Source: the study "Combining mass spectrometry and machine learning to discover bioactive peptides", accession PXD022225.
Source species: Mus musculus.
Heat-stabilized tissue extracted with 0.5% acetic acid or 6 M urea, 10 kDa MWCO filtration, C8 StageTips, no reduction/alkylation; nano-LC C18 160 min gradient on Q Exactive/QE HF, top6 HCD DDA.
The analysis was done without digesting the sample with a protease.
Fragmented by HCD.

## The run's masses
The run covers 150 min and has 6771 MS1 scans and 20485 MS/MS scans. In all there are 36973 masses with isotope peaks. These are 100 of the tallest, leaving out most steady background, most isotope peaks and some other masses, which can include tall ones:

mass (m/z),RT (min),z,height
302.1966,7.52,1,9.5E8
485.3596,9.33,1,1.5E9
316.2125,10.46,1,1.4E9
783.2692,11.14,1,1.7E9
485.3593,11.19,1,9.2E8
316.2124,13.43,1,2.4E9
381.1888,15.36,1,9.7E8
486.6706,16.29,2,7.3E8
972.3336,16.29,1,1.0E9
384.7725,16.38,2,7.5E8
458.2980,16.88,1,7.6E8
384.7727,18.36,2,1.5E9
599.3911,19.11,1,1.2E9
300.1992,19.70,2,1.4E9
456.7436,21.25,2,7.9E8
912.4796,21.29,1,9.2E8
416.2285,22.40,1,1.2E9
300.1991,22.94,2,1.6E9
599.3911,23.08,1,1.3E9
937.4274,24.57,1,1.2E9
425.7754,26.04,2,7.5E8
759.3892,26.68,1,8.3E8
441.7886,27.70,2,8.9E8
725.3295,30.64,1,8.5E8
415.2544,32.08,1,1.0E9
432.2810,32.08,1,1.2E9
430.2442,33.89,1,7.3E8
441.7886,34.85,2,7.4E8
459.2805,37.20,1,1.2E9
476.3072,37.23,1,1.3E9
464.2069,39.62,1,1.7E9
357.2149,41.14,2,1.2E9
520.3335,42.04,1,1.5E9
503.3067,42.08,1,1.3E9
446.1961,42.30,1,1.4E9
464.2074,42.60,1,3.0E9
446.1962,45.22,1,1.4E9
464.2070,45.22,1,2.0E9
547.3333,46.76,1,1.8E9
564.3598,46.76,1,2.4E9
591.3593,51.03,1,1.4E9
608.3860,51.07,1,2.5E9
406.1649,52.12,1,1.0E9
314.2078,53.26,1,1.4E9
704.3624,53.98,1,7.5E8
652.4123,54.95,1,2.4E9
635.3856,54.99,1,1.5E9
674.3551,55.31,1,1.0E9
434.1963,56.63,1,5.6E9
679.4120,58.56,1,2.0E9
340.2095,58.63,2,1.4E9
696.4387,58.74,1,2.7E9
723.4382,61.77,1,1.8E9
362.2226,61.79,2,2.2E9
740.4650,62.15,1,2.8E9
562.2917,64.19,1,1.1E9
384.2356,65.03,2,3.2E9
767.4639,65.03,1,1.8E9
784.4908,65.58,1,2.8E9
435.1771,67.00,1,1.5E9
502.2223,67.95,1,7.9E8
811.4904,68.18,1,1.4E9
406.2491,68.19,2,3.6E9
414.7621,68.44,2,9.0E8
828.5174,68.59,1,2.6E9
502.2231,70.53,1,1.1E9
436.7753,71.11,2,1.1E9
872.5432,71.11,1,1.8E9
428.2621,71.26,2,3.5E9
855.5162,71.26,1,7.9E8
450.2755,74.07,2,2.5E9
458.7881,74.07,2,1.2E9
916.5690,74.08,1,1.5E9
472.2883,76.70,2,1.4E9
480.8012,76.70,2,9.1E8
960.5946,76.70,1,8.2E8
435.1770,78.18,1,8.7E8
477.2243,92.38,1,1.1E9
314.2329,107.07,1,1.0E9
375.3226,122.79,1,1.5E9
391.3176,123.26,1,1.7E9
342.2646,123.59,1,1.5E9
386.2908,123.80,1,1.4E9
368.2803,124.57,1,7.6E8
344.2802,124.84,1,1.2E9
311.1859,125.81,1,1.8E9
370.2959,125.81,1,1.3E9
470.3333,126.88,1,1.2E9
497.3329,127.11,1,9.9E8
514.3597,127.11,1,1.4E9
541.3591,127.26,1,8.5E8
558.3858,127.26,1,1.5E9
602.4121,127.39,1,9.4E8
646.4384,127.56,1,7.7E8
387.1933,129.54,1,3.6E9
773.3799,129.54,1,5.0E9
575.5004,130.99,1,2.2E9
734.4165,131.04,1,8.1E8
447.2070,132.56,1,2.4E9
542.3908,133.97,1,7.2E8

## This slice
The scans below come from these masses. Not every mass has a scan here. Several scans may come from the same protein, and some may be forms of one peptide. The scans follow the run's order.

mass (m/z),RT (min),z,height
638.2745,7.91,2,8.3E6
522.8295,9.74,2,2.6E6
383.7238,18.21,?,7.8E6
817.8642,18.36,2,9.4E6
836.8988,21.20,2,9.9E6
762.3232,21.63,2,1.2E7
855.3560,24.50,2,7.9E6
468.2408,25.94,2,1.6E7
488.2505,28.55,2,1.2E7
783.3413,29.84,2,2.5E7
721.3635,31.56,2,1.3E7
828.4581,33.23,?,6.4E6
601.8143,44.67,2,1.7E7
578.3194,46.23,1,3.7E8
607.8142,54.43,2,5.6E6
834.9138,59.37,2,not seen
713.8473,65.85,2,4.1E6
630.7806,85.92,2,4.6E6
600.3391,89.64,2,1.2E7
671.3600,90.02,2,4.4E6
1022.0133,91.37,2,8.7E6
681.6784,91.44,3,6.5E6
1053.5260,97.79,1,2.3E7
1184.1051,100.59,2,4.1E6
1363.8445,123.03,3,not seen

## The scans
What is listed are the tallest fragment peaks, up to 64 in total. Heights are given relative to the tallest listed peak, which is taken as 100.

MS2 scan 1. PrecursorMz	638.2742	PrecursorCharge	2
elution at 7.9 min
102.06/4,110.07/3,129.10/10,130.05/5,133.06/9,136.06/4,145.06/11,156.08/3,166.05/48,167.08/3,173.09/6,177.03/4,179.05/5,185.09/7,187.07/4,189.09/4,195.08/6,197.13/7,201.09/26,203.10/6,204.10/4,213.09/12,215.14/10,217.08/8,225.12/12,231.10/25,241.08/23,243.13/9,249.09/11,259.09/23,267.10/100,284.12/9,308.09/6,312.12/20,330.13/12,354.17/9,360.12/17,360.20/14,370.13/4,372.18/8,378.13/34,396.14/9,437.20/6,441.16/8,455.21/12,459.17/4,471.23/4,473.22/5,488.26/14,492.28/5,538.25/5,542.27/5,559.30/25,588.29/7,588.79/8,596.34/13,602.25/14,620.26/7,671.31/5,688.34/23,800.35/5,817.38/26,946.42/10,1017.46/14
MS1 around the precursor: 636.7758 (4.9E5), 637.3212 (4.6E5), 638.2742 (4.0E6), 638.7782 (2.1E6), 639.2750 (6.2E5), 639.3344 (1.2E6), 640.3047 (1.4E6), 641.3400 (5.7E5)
Peak identities: 133.06 = y1 +N; 204.10 = y2 +A; 360.20 = y3 +R; 488.26 = y4 +Q; 559.30 = y5 +A; 688.34 = y6 +E; 817.38 = y7 +E; 946.42 = y8 +E; 1017.46 = y9 +A; 259.09 = b2 +EE; 330.13 = b3 +A; 459.17 = b4 +E; 187.07 = y2-NH3; 471.23 = y4-NH3; 542.27 = y5-NH3; 671.31 = y6-NH3; 800.35 = y7-NH3; 241.08 = b2-H2O; 312.12 = b3-H2O; 441.16 = b4-H2O; 102.06 = a1; 231.10 = a2
Suggested sequence: EEAEEEAQRAN
Conf.: 0.99
Source protein: Myosin-9 (Myh9, Q8VDD5)

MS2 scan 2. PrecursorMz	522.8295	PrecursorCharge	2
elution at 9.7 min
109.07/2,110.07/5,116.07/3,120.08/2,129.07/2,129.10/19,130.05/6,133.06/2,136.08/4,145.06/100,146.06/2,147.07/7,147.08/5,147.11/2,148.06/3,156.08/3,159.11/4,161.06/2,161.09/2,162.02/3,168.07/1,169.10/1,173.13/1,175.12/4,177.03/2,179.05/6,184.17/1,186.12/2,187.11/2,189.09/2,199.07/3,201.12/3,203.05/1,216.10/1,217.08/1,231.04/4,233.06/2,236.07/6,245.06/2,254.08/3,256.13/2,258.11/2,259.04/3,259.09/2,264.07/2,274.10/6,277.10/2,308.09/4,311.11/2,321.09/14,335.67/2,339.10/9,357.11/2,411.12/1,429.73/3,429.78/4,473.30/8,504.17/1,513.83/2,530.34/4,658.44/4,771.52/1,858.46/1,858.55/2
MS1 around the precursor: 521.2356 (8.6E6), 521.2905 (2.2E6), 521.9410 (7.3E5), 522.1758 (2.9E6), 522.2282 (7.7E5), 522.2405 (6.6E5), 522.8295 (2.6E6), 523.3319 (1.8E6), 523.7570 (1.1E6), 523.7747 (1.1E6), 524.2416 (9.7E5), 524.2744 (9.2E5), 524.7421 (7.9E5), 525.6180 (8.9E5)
Peak identities: 175.12 = y1 +R; 530.34 = y4 +NKL; 658.44 = y5 +K; 771.52 = y6 +L; 858.55 = y7 +S; 429.78 = y7^2+; 473.30 = y8^2+ +S; 187.11 = b2 +VS; 169.10 = b2-H2O; 256.13 = b3-H2O; 159.11 = a2; 513.83 = precursor-H2O^2+
Suggested sequence: VSSLKNKLR
Conf.: 0.90
Source protein: Myosin-9 (Myh9, Q8VDD5)

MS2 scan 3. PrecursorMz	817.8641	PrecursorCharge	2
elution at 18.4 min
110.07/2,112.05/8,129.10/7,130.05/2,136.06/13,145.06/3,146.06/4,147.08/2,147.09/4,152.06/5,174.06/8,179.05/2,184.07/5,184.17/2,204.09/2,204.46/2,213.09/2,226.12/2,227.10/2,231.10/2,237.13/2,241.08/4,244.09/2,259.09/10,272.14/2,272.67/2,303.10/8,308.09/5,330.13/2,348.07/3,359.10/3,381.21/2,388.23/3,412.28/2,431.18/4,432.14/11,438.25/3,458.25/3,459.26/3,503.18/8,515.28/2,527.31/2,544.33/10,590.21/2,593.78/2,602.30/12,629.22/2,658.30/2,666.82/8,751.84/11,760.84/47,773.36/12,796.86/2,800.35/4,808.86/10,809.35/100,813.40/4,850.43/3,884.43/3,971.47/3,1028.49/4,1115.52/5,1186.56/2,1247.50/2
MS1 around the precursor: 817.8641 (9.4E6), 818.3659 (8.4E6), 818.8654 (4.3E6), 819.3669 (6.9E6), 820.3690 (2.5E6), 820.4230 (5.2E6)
Peak identities: 388.23 = y3 +VRN; 544.33 = y4 +R; 602.30 = y12^2+; 666.82 = y13^2+ +E; 174.06 = b1 +(+42.01)-M; 303.10 = b2 +E; 432.14 = b3 +E; 503.18 = b4 +A; 590.21 = b5 +S; 1247.50 = b12; 751.84 = b14^2+ +VR; 272.14 = y2-NH3; 527.31 = y4-NH3; 813.40 = y7-NH3; 884.43 = y8-NH3; 971.47 = y9-NH3; 1028.49 = y10-NH3; 1115.52 = y11-NH3; 1186.56 = y12-NH3; 593.78 = y12-NH3^2+; 658.30 = y13-NH3^2+; 629.22 = b6-H2O; 146.06 = a1; 808.86 = precursor-H2O^2+; 809.35 = precursor-NH3^2+; 145.06 = int. SG; 231.10 = int. EE-CO; 241.08 = int. EE-H2O; 259.09 = int. EE; 330.13 = int. EEA; 412.28 = int. RVR
Suggested sequence: (+42.01)-MEEASGSAGNDRVRN
Conf.: 0.99
Source protein: Vesicle-associated membrane protein 8 (Vamp8, O70404)

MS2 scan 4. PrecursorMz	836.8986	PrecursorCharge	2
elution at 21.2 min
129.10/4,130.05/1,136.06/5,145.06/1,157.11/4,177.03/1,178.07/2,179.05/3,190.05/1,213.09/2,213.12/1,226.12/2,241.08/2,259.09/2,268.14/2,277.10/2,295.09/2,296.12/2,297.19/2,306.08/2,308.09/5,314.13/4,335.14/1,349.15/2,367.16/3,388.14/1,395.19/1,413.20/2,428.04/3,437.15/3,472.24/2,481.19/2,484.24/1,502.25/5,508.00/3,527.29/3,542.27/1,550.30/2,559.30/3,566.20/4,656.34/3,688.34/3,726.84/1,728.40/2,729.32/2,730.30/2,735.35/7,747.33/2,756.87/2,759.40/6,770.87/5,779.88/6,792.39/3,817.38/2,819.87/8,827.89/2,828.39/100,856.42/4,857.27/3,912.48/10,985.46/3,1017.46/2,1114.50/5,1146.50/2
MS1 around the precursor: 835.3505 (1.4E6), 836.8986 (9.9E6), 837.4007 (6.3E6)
Against scan 1, the neutral mass is about 397.25 Da heavier. The peaks in common include scan 1's y5, y6, y7 and y9. Moved by the same mass: scan 1's b2 to 656.34 (b5 here), b4 to 856.42 (b7 here).
Peak identities: 559.30 = y5; 688.34 = y6 +E; 817.38 = y7 +E; 1017.46 = y9 +AE; 1146.50 = y10 +E; 527.29 = b4; 656.34 = b5 +E; 856.42 = b7 +AE; 985.46 = b8 +E; 1114.50 = b9 +E; 735.35 = b12^2+ +AQR; 770.87 = b13^2+ +A; 542.27 = y5-NH3; 268.14 = b2-NH3; 726.84 = b12-NH3^2+; 827.89 = precursor-H2O^2+; 828.39 = precursor-NH3^2+; 241.08 = int. EE-H2O; 259.09 = int. EE; 388.14 = int. EEE
Suggested sequence: RQLEEAEEEAQRAN
Conf.: 0.99
Source protein: Myosin-9 (Myh9, Q8VDD5)

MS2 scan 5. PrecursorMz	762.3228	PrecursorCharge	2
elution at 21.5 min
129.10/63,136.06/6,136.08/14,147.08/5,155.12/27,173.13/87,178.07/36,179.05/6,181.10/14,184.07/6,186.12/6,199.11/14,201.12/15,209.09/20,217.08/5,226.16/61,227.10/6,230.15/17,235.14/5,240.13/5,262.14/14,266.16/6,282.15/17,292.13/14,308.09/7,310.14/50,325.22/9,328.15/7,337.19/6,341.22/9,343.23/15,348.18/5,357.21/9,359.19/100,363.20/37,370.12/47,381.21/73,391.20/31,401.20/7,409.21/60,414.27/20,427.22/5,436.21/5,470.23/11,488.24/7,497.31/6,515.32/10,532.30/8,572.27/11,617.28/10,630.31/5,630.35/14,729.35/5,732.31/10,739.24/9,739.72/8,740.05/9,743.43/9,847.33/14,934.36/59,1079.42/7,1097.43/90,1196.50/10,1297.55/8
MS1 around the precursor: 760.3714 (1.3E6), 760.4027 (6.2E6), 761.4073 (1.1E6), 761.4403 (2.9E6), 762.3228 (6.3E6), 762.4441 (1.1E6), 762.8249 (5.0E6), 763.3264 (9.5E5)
Peak identities: 262.14 = y2 +KD; 359.19 = y3 +P; 488.24 = y4 +E; 617.28 = y5 +E; 732.31 = y6 +D; 847.33 = y7 +D; 934.36 = y8 +S; 1097.43 = y9 +Y; 1196.50 = y10 +V; 1297.55 = y11 +T; 227.10 = b2 +EP; 328.15 = b3 +T; 427.22 = b4 +V; 470.23 = y4-H2O; 1079.42 = y9-H2O; 209.09 = b2-H2O; 310.14 = b3-H2O; 409.21 = b4-H2O; 572.27 = b5-H2O; 199.11 = a2; 173.13 = int. TV-CO; 201.12 = int. TV; 226.16 = int. PK; 136.08 = imm(Y)
Suggested sequence: EPTVYSDDEEPKD
Conf.: 0.99
Source protein: Membrane-associated progesterone receptor component 1 (Pgrmc1, O55022)

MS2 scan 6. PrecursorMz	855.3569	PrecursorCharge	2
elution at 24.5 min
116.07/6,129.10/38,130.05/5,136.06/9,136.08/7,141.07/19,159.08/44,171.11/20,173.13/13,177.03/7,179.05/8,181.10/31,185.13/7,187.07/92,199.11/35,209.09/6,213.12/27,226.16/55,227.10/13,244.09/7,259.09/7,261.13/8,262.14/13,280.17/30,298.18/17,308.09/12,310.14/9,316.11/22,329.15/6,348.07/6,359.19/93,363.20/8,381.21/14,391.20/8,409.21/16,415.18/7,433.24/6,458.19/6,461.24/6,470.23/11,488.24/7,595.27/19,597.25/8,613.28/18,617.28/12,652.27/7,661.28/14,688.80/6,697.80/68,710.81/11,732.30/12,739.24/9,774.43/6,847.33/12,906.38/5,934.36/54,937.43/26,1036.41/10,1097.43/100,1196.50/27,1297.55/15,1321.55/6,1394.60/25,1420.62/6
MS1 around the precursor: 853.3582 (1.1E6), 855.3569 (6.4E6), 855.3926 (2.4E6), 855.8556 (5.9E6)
Against scan 5, this peptide measures about 186.07 Da heavier. Shared peaks include that scan's y4, y5, y6, y7, y8, y9, y10 and y11. Shifted by that mass: scan 5's b4 to 613.28 (b6 here).
Peak identities: 262.14 = y2 +KD; 359.19 = y3 +P; 488.24 = y4 +E; 617.28 = y5 +E; 732.30 = y6 +D; 847.33 = y7 +D; 934.36 = y8 +S; 1097.43 = y9 +Y; 1196.50 = y10 +V; 1297.55 = y11 +T; 1394.60 = y12 +P; 697.80 = y12^2+; 187.07 = b2 +GE; 316.11 = b3 +E; 613.28 = b6 +PTV; 470.23 = y4-H2O; 688.80 = y12-H2O^2+; 595.27 = b6-H2O; 159.08 = a2; 171.11 = int. PT-CO; 181.10 = int. PT-H2O; 199.11 = int. PT; 209.09 = int. EP-H2O; 226.16 = int. PK; 227.10 = int. EP; 259.09 = int. EE; 280.17 = int. PTV-H2O; 298.18 = int. PTV; 461.24 = int. PTVY; 136.08 = imm(Y)
Suggested sequence: GEEPTVYSDDEEPKD
Conf.: 0.99
Source protein: Membrane-associated progesterone receptor component 1 (Pgrmc1, O55022)

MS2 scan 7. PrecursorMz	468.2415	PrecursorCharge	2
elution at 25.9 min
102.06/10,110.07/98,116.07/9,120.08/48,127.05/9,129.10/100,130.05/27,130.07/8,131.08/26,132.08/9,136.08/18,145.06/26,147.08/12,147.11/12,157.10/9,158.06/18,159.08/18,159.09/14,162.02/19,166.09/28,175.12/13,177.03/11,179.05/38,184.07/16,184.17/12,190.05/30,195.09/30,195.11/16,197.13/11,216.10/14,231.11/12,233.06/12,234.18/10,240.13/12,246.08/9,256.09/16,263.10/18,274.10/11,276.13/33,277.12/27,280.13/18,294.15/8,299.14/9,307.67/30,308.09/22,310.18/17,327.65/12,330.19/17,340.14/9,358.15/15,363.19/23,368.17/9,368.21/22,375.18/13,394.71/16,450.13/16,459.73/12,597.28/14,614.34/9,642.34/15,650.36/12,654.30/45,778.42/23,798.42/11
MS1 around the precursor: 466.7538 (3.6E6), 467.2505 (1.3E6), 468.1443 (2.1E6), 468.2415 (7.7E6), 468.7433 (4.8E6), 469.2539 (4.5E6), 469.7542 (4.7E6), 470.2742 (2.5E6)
Peak identities: 166.09 = y1 +F; 294.15 = y2 +Q; 798.42 = y7; 195.09 = b2 +HG; 358.15 = b3 +Y; 642.34 = b6 +KGV; 276.13 = y2-H2O; 277.12 = y2-NH3; 340.14 = b3-H2O; 614.34 = a6; 459.73 = precursor-NH3^2+; 110.07 = imm(H); 120.08 = imm(F); 136.08 = imm(Y)
Suggested sequence: HGYKGVQF
Conf.: 0.99
Source protein: L-gulonolactone oxidase (Gulo, P58710)

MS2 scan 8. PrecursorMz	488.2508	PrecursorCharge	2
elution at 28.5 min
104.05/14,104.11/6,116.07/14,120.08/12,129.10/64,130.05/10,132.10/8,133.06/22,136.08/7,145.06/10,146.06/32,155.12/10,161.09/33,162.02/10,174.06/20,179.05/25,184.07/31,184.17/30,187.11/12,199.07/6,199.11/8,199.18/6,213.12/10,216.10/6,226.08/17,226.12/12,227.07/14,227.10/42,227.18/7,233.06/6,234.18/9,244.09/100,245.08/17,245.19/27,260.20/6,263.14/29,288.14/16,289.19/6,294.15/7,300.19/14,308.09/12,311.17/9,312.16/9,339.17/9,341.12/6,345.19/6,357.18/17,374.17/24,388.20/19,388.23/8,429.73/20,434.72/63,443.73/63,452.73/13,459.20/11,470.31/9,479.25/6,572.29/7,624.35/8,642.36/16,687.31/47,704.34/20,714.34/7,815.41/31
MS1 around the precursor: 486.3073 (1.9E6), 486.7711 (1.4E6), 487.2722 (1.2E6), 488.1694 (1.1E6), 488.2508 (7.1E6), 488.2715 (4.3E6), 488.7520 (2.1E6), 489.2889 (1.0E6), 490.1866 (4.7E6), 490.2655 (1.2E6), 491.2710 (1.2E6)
Peak identities: 161.09 = y2 +AA; 289.19 = y3 +K; 174.06 = b1 +(+42.01)-M; 459.20 = b3 +ER; 572.29 = b4 +L; 687.31 = b5 +D; 815.41 = b6 +K; 443.73 = b7^2+ +A; 434.72 = b7-H2O^2+; 146.06 = a1; 479.25 = precursor-H2O^2+; 104.05 = imm(M)
Suggested sequence: (+42.01)-MERLDKAA
Conf.: 0.99
Source protein: Vacuolar ATPase assembly integral membrane protein Vma21 (Vma21, Q78T54)

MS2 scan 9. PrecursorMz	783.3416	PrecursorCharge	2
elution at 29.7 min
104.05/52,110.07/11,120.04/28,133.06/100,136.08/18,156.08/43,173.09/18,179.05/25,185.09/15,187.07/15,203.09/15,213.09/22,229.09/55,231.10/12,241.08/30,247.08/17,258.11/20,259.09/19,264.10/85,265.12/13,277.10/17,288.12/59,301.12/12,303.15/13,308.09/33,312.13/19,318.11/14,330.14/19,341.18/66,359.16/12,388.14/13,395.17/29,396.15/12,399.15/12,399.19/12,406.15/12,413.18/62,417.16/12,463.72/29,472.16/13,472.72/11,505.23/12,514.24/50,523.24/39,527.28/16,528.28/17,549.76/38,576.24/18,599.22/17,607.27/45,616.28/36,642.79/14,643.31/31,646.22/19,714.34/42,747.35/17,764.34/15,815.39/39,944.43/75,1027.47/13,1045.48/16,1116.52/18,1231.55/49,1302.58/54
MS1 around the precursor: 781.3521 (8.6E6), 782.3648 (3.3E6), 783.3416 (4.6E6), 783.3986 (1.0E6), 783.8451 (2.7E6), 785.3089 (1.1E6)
Peak identities: 133.06 = y1 +N; 264.10 = y2 +M; 528.28 = b4; 643.31 = b5 +D; 714.34 = b6 +A; 815.39 = b7 +T; 944.43 = b8 +E; 472.72 = b8^2+; 1045.48 = b9 +T; 523.24 = b9^2+; 1116.52 = b10 +A; 1231.55 = b11 +D; 616.28 = b11^2+; 1302.58 = b12 +A; 247.08 = y2-NH3; 318.11 = y3-NH3; 399.19 = b7-H2O^2+; 463.72 = b8-H2O^2+; 1027.47 = b9-H2O; 514.24 = b9-H2O^2+; 549.76 = b10-H2O^2+; 607.27 = b11-H2O^2+; 642.79 = b12-H2O^2+; 173.09 = int. AT; 187.07 = int. DA; 203.09 = int. AM; 213.09 = int. TE-H2O; 231.10 = int. TE; 258.11 = int. ADA; 288.12 = int. DAT; 359.16 = int. TADA; 417.16 = int. EDAT; 104.05 = imm(M)
Suggested sequence: RELEDATETADAMN
Conf.: 0.99
Source protein: Myosin-9 (Myh9, Q8VDD5)

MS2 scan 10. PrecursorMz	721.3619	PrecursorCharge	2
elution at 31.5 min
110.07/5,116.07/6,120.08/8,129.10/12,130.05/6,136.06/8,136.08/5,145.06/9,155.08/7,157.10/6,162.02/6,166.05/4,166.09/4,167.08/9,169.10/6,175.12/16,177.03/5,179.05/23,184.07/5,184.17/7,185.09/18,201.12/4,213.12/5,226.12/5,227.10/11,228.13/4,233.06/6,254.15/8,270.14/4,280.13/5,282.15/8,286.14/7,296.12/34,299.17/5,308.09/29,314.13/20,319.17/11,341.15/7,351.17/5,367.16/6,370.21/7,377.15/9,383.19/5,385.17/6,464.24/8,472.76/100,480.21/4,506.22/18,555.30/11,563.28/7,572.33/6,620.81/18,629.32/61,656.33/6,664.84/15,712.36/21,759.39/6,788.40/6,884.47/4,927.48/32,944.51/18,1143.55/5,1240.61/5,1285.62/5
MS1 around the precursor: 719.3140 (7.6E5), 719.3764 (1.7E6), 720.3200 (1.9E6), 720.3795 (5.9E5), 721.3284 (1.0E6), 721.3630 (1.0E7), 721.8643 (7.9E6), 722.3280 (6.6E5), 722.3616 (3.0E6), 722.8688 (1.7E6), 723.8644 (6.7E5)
Peak identities: 175.12 = y1 +R; 319.17 = y3 +GS; 572.33 = y5 +PR; 944.51 = y9; 472.76 = y9^2+; 629.32 = y12^2+ +PSE; 664.84 = y13^2+ +A; 185.09 = b2 +(+42.01)-AA; 282.15 = b3 +P; 555.30 = y5-NH3; 759.39 = y7-NH3; 927.48 = y9-NH3; 464.24 = y9-NH3^2+; 1143.55 = y11-NH3; 1240.61 = y12-NH3; 620.81 = y12-NH3^2+; 656.33 = y13-NH3^2+; 167.08 = b2-H2O; 351.17 = b4-H2O; 480.21 = b5-H2O; 157.10 = a2; 254.15 = a3; 712.36 = precursor-H2O^2+; 145.06 = int. GS; 169.10 = int. AP; 226.12 = int. PAG; 227.10 = int. EP; 296.12 = int. PSE-H2O; 314.13 = int. PSE; 385.17 = int. APSE; 120.08 = imm(F)
Suggested sequence: (+42.01)-AAPSEPAGFPRGSR
Conf.: 0.99
Source protein: FAD-linked sulfhydryl oxidase ALR (Gfer, P56213)

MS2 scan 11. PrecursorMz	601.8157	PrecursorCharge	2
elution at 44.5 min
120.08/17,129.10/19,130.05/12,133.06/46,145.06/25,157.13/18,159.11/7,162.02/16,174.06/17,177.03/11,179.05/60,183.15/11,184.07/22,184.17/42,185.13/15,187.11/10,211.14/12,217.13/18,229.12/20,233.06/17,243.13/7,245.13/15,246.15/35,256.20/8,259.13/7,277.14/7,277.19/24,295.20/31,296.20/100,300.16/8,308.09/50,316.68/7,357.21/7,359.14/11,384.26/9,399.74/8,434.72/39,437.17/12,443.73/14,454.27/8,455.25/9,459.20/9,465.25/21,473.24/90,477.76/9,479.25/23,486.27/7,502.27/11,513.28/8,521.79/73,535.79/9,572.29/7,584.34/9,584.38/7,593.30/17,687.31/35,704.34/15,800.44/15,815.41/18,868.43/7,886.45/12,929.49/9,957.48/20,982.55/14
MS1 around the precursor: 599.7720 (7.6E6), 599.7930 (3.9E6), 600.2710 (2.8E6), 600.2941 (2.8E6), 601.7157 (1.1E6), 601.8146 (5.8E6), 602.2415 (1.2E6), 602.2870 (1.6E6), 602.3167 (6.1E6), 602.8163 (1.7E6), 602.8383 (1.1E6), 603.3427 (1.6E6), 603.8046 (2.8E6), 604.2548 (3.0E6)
Relative to scan 8, this peptide measures about 227.13 Da heavier. Recurring here: that scan's b1, b3, b4, b5, b6 and b7^2+.
Peak identities: 133.06 = y1 +N; 246.15 = y2 +L; 174.06 = b1 +(+42.01)-M; 459.20 = b3 +ER; 572.29 = b4 +L; 687.31 = b5 +D; 815.41 = b6 +K; 886.45 = b7 +A; 443.73 = b7^2+; 957.48 = b8 +A; 479.25 = b8^2+; 535.79 = b9^2+ +L; 229.12 = y2-NH3; 300.16 = y3-NH3; 868.43 = b7-H2O; 434.72 = b7-H2O^2+; 929.49 = a8; 593.30 = precursor-NH3^2+; 357.21 = int. LDK; 384.26 = int. KAAL
Suggested sequence: (+42.01)-MERLDKAALN
Conf.: 0.99
Source protein: Vacuolar ATPase assembly integral membrane protein Vma21 (Vma21, Q78T54)

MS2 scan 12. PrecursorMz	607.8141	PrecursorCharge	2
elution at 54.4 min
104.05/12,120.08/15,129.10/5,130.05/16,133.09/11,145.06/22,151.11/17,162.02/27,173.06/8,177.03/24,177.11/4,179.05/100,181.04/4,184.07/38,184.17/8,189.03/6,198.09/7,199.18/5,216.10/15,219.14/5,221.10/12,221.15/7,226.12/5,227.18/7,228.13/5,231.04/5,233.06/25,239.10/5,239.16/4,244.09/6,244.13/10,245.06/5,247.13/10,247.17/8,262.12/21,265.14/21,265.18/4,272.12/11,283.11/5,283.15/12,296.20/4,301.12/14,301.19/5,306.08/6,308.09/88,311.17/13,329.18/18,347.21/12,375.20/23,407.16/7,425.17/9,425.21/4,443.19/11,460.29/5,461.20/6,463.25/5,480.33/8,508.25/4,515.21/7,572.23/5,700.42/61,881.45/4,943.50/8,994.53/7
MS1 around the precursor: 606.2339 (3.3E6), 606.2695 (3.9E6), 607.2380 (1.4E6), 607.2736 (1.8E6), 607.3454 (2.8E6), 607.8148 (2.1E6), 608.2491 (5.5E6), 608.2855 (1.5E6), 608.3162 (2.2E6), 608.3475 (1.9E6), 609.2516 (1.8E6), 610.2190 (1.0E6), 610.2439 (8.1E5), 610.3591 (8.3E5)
Peak identities: 221.10 = y2 +MA; 700.42 = y6; 943.50 = y8 +QD; 173.06 = b2 +DG; 272.12 = b3 +V; 515.21 = b5 +QD; 881.45 = b8 +PRI; 994.53 = b9 +L; 463.25 = y8-H2O^2+; 145.06 = a2; 244.13 = a3; 104.05 = imm(M)
Suggested sequence: DGVQDPRILMA
Conf.: 0.99
Source protein: Membrane-associated progesterone receptor component 1 (Pgrmc1, O55022)

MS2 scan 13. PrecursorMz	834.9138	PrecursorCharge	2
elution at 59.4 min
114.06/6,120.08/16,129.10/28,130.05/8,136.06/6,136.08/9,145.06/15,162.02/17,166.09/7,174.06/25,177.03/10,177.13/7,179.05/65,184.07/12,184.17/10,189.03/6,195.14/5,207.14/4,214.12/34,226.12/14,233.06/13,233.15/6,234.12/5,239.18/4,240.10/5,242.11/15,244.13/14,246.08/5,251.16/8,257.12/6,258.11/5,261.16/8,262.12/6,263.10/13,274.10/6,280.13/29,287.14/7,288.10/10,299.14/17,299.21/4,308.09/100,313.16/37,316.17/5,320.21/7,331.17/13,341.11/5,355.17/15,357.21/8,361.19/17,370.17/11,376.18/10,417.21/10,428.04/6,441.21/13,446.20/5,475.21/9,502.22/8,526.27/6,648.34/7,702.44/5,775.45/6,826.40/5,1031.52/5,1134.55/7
Peak identities: 261.16 = y2 +KN; 376.18 = y3 +D; 114.06 = b1 +(+42.01)-A; 242.11 = b2 +Q; 370.17 = b3 +Q; 441.21 = b4 +A; 1031.52 = b9; 244.13 = y2-NH3; 214.12 = a2; 826.40 = precursor-NH3^2+; 136.08 = imm(Y)
Suggested sequence: (+42.01)-AQQAADKYLYVDKN
Conf.: 0.99
Source protein: Myosin-9 (Myh9, Q8VDD5)

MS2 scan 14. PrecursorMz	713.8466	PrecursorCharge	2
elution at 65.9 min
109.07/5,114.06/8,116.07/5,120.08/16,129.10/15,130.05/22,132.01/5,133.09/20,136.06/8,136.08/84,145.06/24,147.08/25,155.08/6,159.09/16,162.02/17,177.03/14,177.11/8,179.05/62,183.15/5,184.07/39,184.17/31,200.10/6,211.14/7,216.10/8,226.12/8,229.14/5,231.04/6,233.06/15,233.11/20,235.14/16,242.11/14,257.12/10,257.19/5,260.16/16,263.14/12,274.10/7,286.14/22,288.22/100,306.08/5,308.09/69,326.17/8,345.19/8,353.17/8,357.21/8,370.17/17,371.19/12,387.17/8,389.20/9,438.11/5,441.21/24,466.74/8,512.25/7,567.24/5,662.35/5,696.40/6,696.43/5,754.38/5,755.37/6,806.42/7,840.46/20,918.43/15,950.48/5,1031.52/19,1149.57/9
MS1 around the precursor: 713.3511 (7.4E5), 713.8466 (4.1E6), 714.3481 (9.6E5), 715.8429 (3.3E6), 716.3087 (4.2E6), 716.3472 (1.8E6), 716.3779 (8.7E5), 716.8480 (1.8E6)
Against scan 13, the neutral mass is about 242.13 Da lighter. Shared peaks include scan 13's b1, b2, b3, b4 and b9.
Peak identities: 233.11 = y2 +VD; 114.06 = b1 +(+42.01)-A; 242.11 = b2 +Q; 370.17 = b3 +Q; 441.21 = b4 +A; 512.25 = b5 +A; 755.37 = b7 +DK; 918.43 = b8 +Y; 1031.52 = b9 +L; 136.08 = imm(Y)
Suggested sequence: (+42.01)-AQQAADKYLYVD
Conf.: 0.99
Source protein: Myosin-9 (Myh9, Q8VDD5)

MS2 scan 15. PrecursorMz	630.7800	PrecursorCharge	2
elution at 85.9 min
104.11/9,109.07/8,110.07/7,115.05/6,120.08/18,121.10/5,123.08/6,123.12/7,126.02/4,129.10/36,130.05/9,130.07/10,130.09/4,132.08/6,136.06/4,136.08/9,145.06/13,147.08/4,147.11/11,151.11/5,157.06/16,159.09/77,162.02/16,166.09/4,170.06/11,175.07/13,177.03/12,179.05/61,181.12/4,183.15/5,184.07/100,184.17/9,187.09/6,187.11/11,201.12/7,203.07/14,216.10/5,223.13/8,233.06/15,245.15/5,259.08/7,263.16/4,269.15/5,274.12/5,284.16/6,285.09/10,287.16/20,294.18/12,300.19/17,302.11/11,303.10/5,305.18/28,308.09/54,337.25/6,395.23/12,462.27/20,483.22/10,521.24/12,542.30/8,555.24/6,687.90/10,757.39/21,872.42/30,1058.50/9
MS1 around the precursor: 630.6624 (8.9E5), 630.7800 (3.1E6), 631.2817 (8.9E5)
Peak identities: 147.11 = y1 +K; 294.18 = y2 +F; 395.23 = y3 +T; 542.30 = y4 +F; 757.39 = y6 +SQ; 872.42 = y7 +D; 1058.50 = y8 +W; 203.07 = b2 +SD; 129.10 = y1-H2O; 130.09 = y1-NH3; 521.24 = y8-NH3^2+; 175.07 = a2; 120.08 = imm(F); 159.09 = imm(W)
Suggested sequence: SDWDSQFTFK
Conf.: 0.99
Source protein: Membrane-associated progesterone receptor component 1 (Pgrmc1, O55022)

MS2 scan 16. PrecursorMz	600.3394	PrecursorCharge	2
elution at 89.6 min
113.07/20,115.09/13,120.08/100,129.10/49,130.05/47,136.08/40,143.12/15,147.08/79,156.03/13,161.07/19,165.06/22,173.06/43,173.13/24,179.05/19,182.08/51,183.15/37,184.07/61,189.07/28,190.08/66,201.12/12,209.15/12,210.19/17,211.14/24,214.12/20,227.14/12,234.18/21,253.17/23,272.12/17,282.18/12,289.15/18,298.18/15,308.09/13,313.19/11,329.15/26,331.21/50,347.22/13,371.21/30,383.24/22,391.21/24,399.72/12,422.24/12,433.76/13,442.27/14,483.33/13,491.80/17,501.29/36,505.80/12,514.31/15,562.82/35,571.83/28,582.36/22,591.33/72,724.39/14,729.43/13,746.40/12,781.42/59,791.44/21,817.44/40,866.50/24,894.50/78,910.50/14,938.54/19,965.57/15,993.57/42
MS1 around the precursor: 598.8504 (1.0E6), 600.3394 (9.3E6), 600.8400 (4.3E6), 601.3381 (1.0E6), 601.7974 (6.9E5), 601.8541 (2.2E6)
Peak identities: 190.08 = y2 +NG; 289.15 = y3 +V; 746.40 = y7; 817.44 = y8 +A; 227.14 = b2 +(+42.01)-AL; 383.24 = b3 +R; 371.21 = b6^2+ +AMR; 399.72 = b7^2+ +G; 505.80 = b9^2+ +IV; 562.82 = b10^2+ +N; 173.06 = y2-NH3; 272.12 = y3-NH3; 724.39 = b6-NH3; 781.42 = b7-NH3; 391.21 = b7-NH3^2+; 894.50 = b8-NH3; 993.57 = b9-NH3; 591.33 = precursor-H2O^2+
Suggested sequence: (+42.01)-ALRAMRGIVNG
Conf.: 0.99
Source protein: V-type proton ATPase subunit B, brain isoform (Atp6v1b2, P62814)

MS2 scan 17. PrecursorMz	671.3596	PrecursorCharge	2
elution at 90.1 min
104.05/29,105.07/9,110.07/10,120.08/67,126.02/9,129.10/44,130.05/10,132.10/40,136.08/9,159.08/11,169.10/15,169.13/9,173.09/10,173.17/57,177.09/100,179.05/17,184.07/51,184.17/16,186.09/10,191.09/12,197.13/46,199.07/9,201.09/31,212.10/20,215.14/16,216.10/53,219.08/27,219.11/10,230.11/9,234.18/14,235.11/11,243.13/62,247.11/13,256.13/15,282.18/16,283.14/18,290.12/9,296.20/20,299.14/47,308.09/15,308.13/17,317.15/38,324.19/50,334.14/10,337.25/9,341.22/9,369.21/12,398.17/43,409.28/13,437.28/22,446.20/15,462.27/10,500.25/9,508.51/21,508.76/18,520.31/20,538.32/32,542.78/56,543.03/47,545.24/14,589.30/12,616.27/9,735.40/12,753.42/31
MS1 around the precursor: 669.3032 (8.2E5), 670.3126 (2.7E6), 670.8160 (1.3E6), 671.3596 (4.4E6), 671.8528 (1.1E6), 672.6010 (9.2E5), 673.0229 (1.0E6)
Peak identities: 177.09 = y2 +SA; 308.13 = y3 +M; 589.30 = y6 +PAI; 324.19 = b3 +(-17.03)-QIV; 437.28 = b4 +L; 538.32 = b5 +T; 753.42 = b7 +QS; 159.08 = y2-H2O; 290.12 = y3-H2O; 520.31 = b5-H2O; 735.40 = b7-H2O; 197.13 = a2; 296.20 = a3; 409.28 = a4; 256.13 = int. SPA; 282.18 = int. PAI; 299.14 = int. TQS-H2O; 317.15 = int. TQS; 369.21 = int. SPAI; 500.25 = int. PAIMS; 104.05 = imm(M)
Suggested sequence: (-17.03)-QIVLTQSPAIMSA
Conf.: 0.50
Other possibilities: (-17.03)-QIVLTQSPALMSA (confidence 0.50)
I/L variants: identical fragment masses.
Source protein: Ig kappa chain V-VI region NQ6-8.3.1 (P04943)

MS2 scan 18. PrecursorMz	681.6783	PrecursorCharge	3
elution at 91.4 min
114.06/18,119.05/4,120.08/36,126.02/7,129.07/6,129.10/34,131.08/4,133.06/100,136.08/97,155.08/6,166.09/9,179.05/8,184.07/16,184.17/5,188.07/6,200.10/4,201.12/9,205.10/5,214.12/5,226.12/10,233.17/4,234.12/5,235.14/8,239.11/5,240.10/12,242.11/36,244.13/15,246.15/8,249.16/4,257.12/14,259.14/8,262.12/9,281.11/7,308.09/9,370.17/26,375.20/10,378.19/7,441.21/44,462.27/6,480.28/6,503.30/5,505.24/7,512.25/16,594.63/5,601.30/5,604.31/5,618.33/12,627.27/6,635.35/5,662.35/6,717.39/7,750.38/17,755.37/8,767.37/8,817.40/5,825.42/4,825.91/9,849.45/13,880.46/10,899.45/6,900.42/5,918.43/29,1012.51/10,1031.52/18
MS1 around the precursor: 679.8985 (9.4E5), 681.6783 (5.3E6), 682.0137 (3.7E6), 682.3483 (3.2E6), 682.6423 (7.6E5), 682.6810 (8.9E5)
Against scan 13, the neutral mass is about 374.20 Da heavier. The peaks in common include scan 13's b1, b2, b3, b4 and b9. Moved by the same mass: that scan's y2 to 635.35 (y5 here), y3 to 750.38 (y6 here).
Peak identities: 133.06 = y1 +N; 246.15 = y2 +I; 635.35 = y5 +KNF; 750.38 = y6 +D; 849.45 = y7 +V; 1012.51 = y8 +Y; 114.06 = b1 +(+42.01)-A; 242.11 = b2 +Q; 370.17 = b3 +Q; 441.21 = b4 +A; 512.25 = b5 +A; 627.27 = b6 +D; 755.37 = b7 +K; 378.19 = b7^2+; 918.43 = b8 +Y; 1031.52 = b9 +L; 825.91 = b14^2+; 899.45 = b15^2+ +F; 375.20 = y3-H2O; 618.33 = y5-NH3; 900.42 = b8-H2O; 817.40 = b14-NH3^2+; 214.12 = a2; 200.10 = int. QA; 234.12 = int. NF-CO; 244.13 = int. DK; 257.12 = int. QQ; 262.12 = int. NF; 503.30 = int. KNFI; 505.24 = int. DKNF; 120.08 = imm(F); 136.08 = imm(Y)
Suggested sequence: (+42.01)-AQQAADKYLYVDKNFIN
Conf.: 0.99
Source protein: Myosin-9 (Myh9, Q8VDD5)

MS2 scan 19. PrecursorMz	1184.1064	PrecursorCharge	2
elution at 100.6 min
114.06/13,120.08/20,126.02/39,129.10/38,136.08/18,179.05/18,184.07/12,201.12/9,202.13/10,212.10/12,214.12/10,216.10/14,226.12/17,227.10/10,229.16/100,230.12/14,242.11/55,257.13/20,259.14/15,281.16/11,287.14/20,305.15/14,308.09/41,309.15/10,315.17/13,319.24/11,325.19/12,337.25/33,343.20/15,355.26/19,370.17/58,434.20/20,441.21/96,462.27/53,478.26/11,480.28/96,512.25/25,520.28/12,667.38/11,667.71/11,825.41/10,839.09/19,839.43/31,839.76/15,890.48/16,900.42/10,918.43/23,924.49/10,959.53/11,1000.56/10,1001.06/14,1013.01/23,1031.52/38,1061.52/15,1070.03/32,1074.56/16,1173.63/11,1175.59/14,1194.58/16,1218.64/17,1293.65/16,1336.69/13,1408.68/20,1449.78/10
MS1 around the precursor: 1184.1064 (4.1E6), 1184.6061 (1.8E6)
Compared with scan 18, the neutral mass is about 324.19 Da heavier. Recurring here: scan 18's b1, b2, b3, b4, b5, b8 and b9. Moved by the same mass: scan 18's y5 to 959.53 (y8 here), y6 to 1074.56 (y9 here), y7 to 1173.63 (y10 here), y8 to 1336.69 (y11 here).
Peak identities: 229.16 = y2 +PL; 343.20 = y3 +N; 959.53 = y8; 1074.56 = y9 +D; 1173.63 = y10 +V; 1336.69 = y11 +Y; 1449.78 = y12 +L; 114.06 = b1 +(+42.01)-A; 242.11 = b2 +Q; 370.17 = b3 +Q; 441.21 = b4 +A; 512.25 = b5 +A; 918.43 = b8 +DKY; 1031.52 = b9 +L; 1194.58 = b10 +Y; 1293.65 = b11 +V; 1408.68 = b12 +D; 1013.01 = b17^2+; 1070.03 = b18^2+ +N; 325.19 = y3-H2O; 900.42 = b8-H2O; 1061.52 = b18-NH3^2+; 214.12 = a2; 1175.59 = precursor-NH3^2+; 212.10 = int. NP; 257.13 = int. QQ; 520.28 = int. DKYL; 120.08 = imm(F); 136.08 = imm(Y)
Suggested sequence: (+42.01)-AQQAADKYLYVDKNFINNPL
Conf.: 0.99
Source protein: Myosin-9 (Myh9, Q8VDD5)

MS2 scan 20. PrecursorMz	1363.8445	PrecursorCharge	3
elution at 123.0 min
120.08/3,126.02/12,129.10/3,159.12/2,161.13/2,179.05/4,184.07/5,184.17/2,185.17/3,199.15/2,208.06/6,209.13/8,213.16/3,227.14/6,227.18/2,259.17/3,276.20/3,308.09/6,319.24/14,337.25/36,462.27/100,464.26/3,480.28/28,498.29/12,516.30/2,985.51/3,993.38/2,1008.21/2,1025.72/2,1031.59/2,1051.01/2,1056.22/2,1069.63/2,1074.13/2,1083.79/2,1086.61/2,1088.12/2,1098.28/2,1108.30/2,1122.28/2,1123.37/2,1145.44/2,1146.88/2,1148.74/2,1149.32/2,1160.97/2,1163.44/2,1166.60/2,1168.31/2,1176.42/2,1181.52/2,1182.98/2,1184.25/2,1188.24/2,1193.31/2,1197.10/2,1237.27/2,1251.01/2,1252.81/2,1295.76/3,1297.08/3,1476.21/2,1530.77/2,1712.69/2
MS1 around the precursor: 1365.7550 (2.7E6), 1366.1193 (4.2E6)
Peak identities: no assignments
Suggested sequence: none found

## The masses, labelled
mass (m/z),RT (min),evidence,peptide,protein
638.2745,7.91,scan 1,EEAEEEAQRAN,Myh9
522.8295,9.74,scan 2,VSSLKNKLR,Myh9
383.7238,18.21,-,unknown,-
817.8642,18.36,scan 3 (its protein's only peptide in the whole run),(+42.01)-MEEASGSAGNDRVRN,Vamp8 (rests on one peptide)
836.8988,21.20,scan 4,RQLEEAEEEAQRAN,Myh9
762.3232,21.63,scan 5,EPTVYSDDEEPKD,Pgrmc1
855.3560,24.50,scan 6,GEEPTVYSDDEEPKD,Pgrmc1
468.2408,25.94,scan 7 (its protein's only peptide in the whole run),HGYKGVQF,Gulo (rests on one peptide)
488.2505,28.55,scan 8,(+42.01)-MERLDKAA,Vma21
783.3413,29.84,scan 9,RELEDATETADAMN,Myh9
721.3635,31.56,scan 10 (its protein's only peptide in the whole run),(+42.01)-AAPSEPAGFPRGSR,Gfer (rests on one peptide)
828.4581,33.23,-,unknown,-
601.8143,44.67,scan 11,(+42.01)-MERLDKAALN,Vma21
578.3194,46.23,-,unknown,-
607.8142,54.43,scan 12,DGVQDPRILMA,Pgrmc1
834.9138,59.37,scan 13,(+42.01)-AQQAADKYLYVDKN,Myh9
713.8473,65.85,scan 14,(+42.01)-AQQAADKYLYVD,Myh9
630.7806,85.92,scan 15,SDWDSQFTFK,Pgrmc1
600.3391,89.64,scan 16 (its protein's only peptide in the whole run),(+42.01)-ALRAMRGIVNG,Atp6v1b2 (rests on one peptide)
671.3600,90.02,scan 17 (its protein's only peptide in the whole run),(-17.03)-QIVLTQSPAIMSA (I or L uncertain),Ig kappa chain V-VI region NQ6-8.3.1 (P04943) (rests on one peptide)
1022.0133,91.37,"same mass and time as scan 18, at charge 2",(+42.01)-AQQAADKYLYVDKNFIN,Myh9
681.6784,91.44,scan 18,(+42.01)-AQQAADKYLYVDKNFIN,Myh9
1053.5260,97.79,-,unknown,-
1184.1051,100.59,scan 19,(+42.01)-AQQAADKYLYVDKNFINNPL,Myh9
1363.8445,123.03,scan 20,unknown,-

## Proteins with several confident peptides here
- Scans 1, 2, 4, 9, 13, 14, 18 and 19: 8 peptides of Myosin-9 (Myh9, Q8VDD5). These scans cover residues 2-21, 1877-1890, 1898-1911 and 1914-1922 of its 1960 residues.
- Scans 5, 6, 12 and 15: 4 peptides of Membrane-associated progesterone receptor component 1 (Pgrmc1, O55022). These scans cover residues 82-92, 154-163 and 174-188 of its 195 residues.
- Scans 8 and 11: 2 peptides of Vacuolar ATPase assembly integral membrane protein Vma21 (Vma21, Q78T54). These scans cover residues 1-10 of its 101 residues.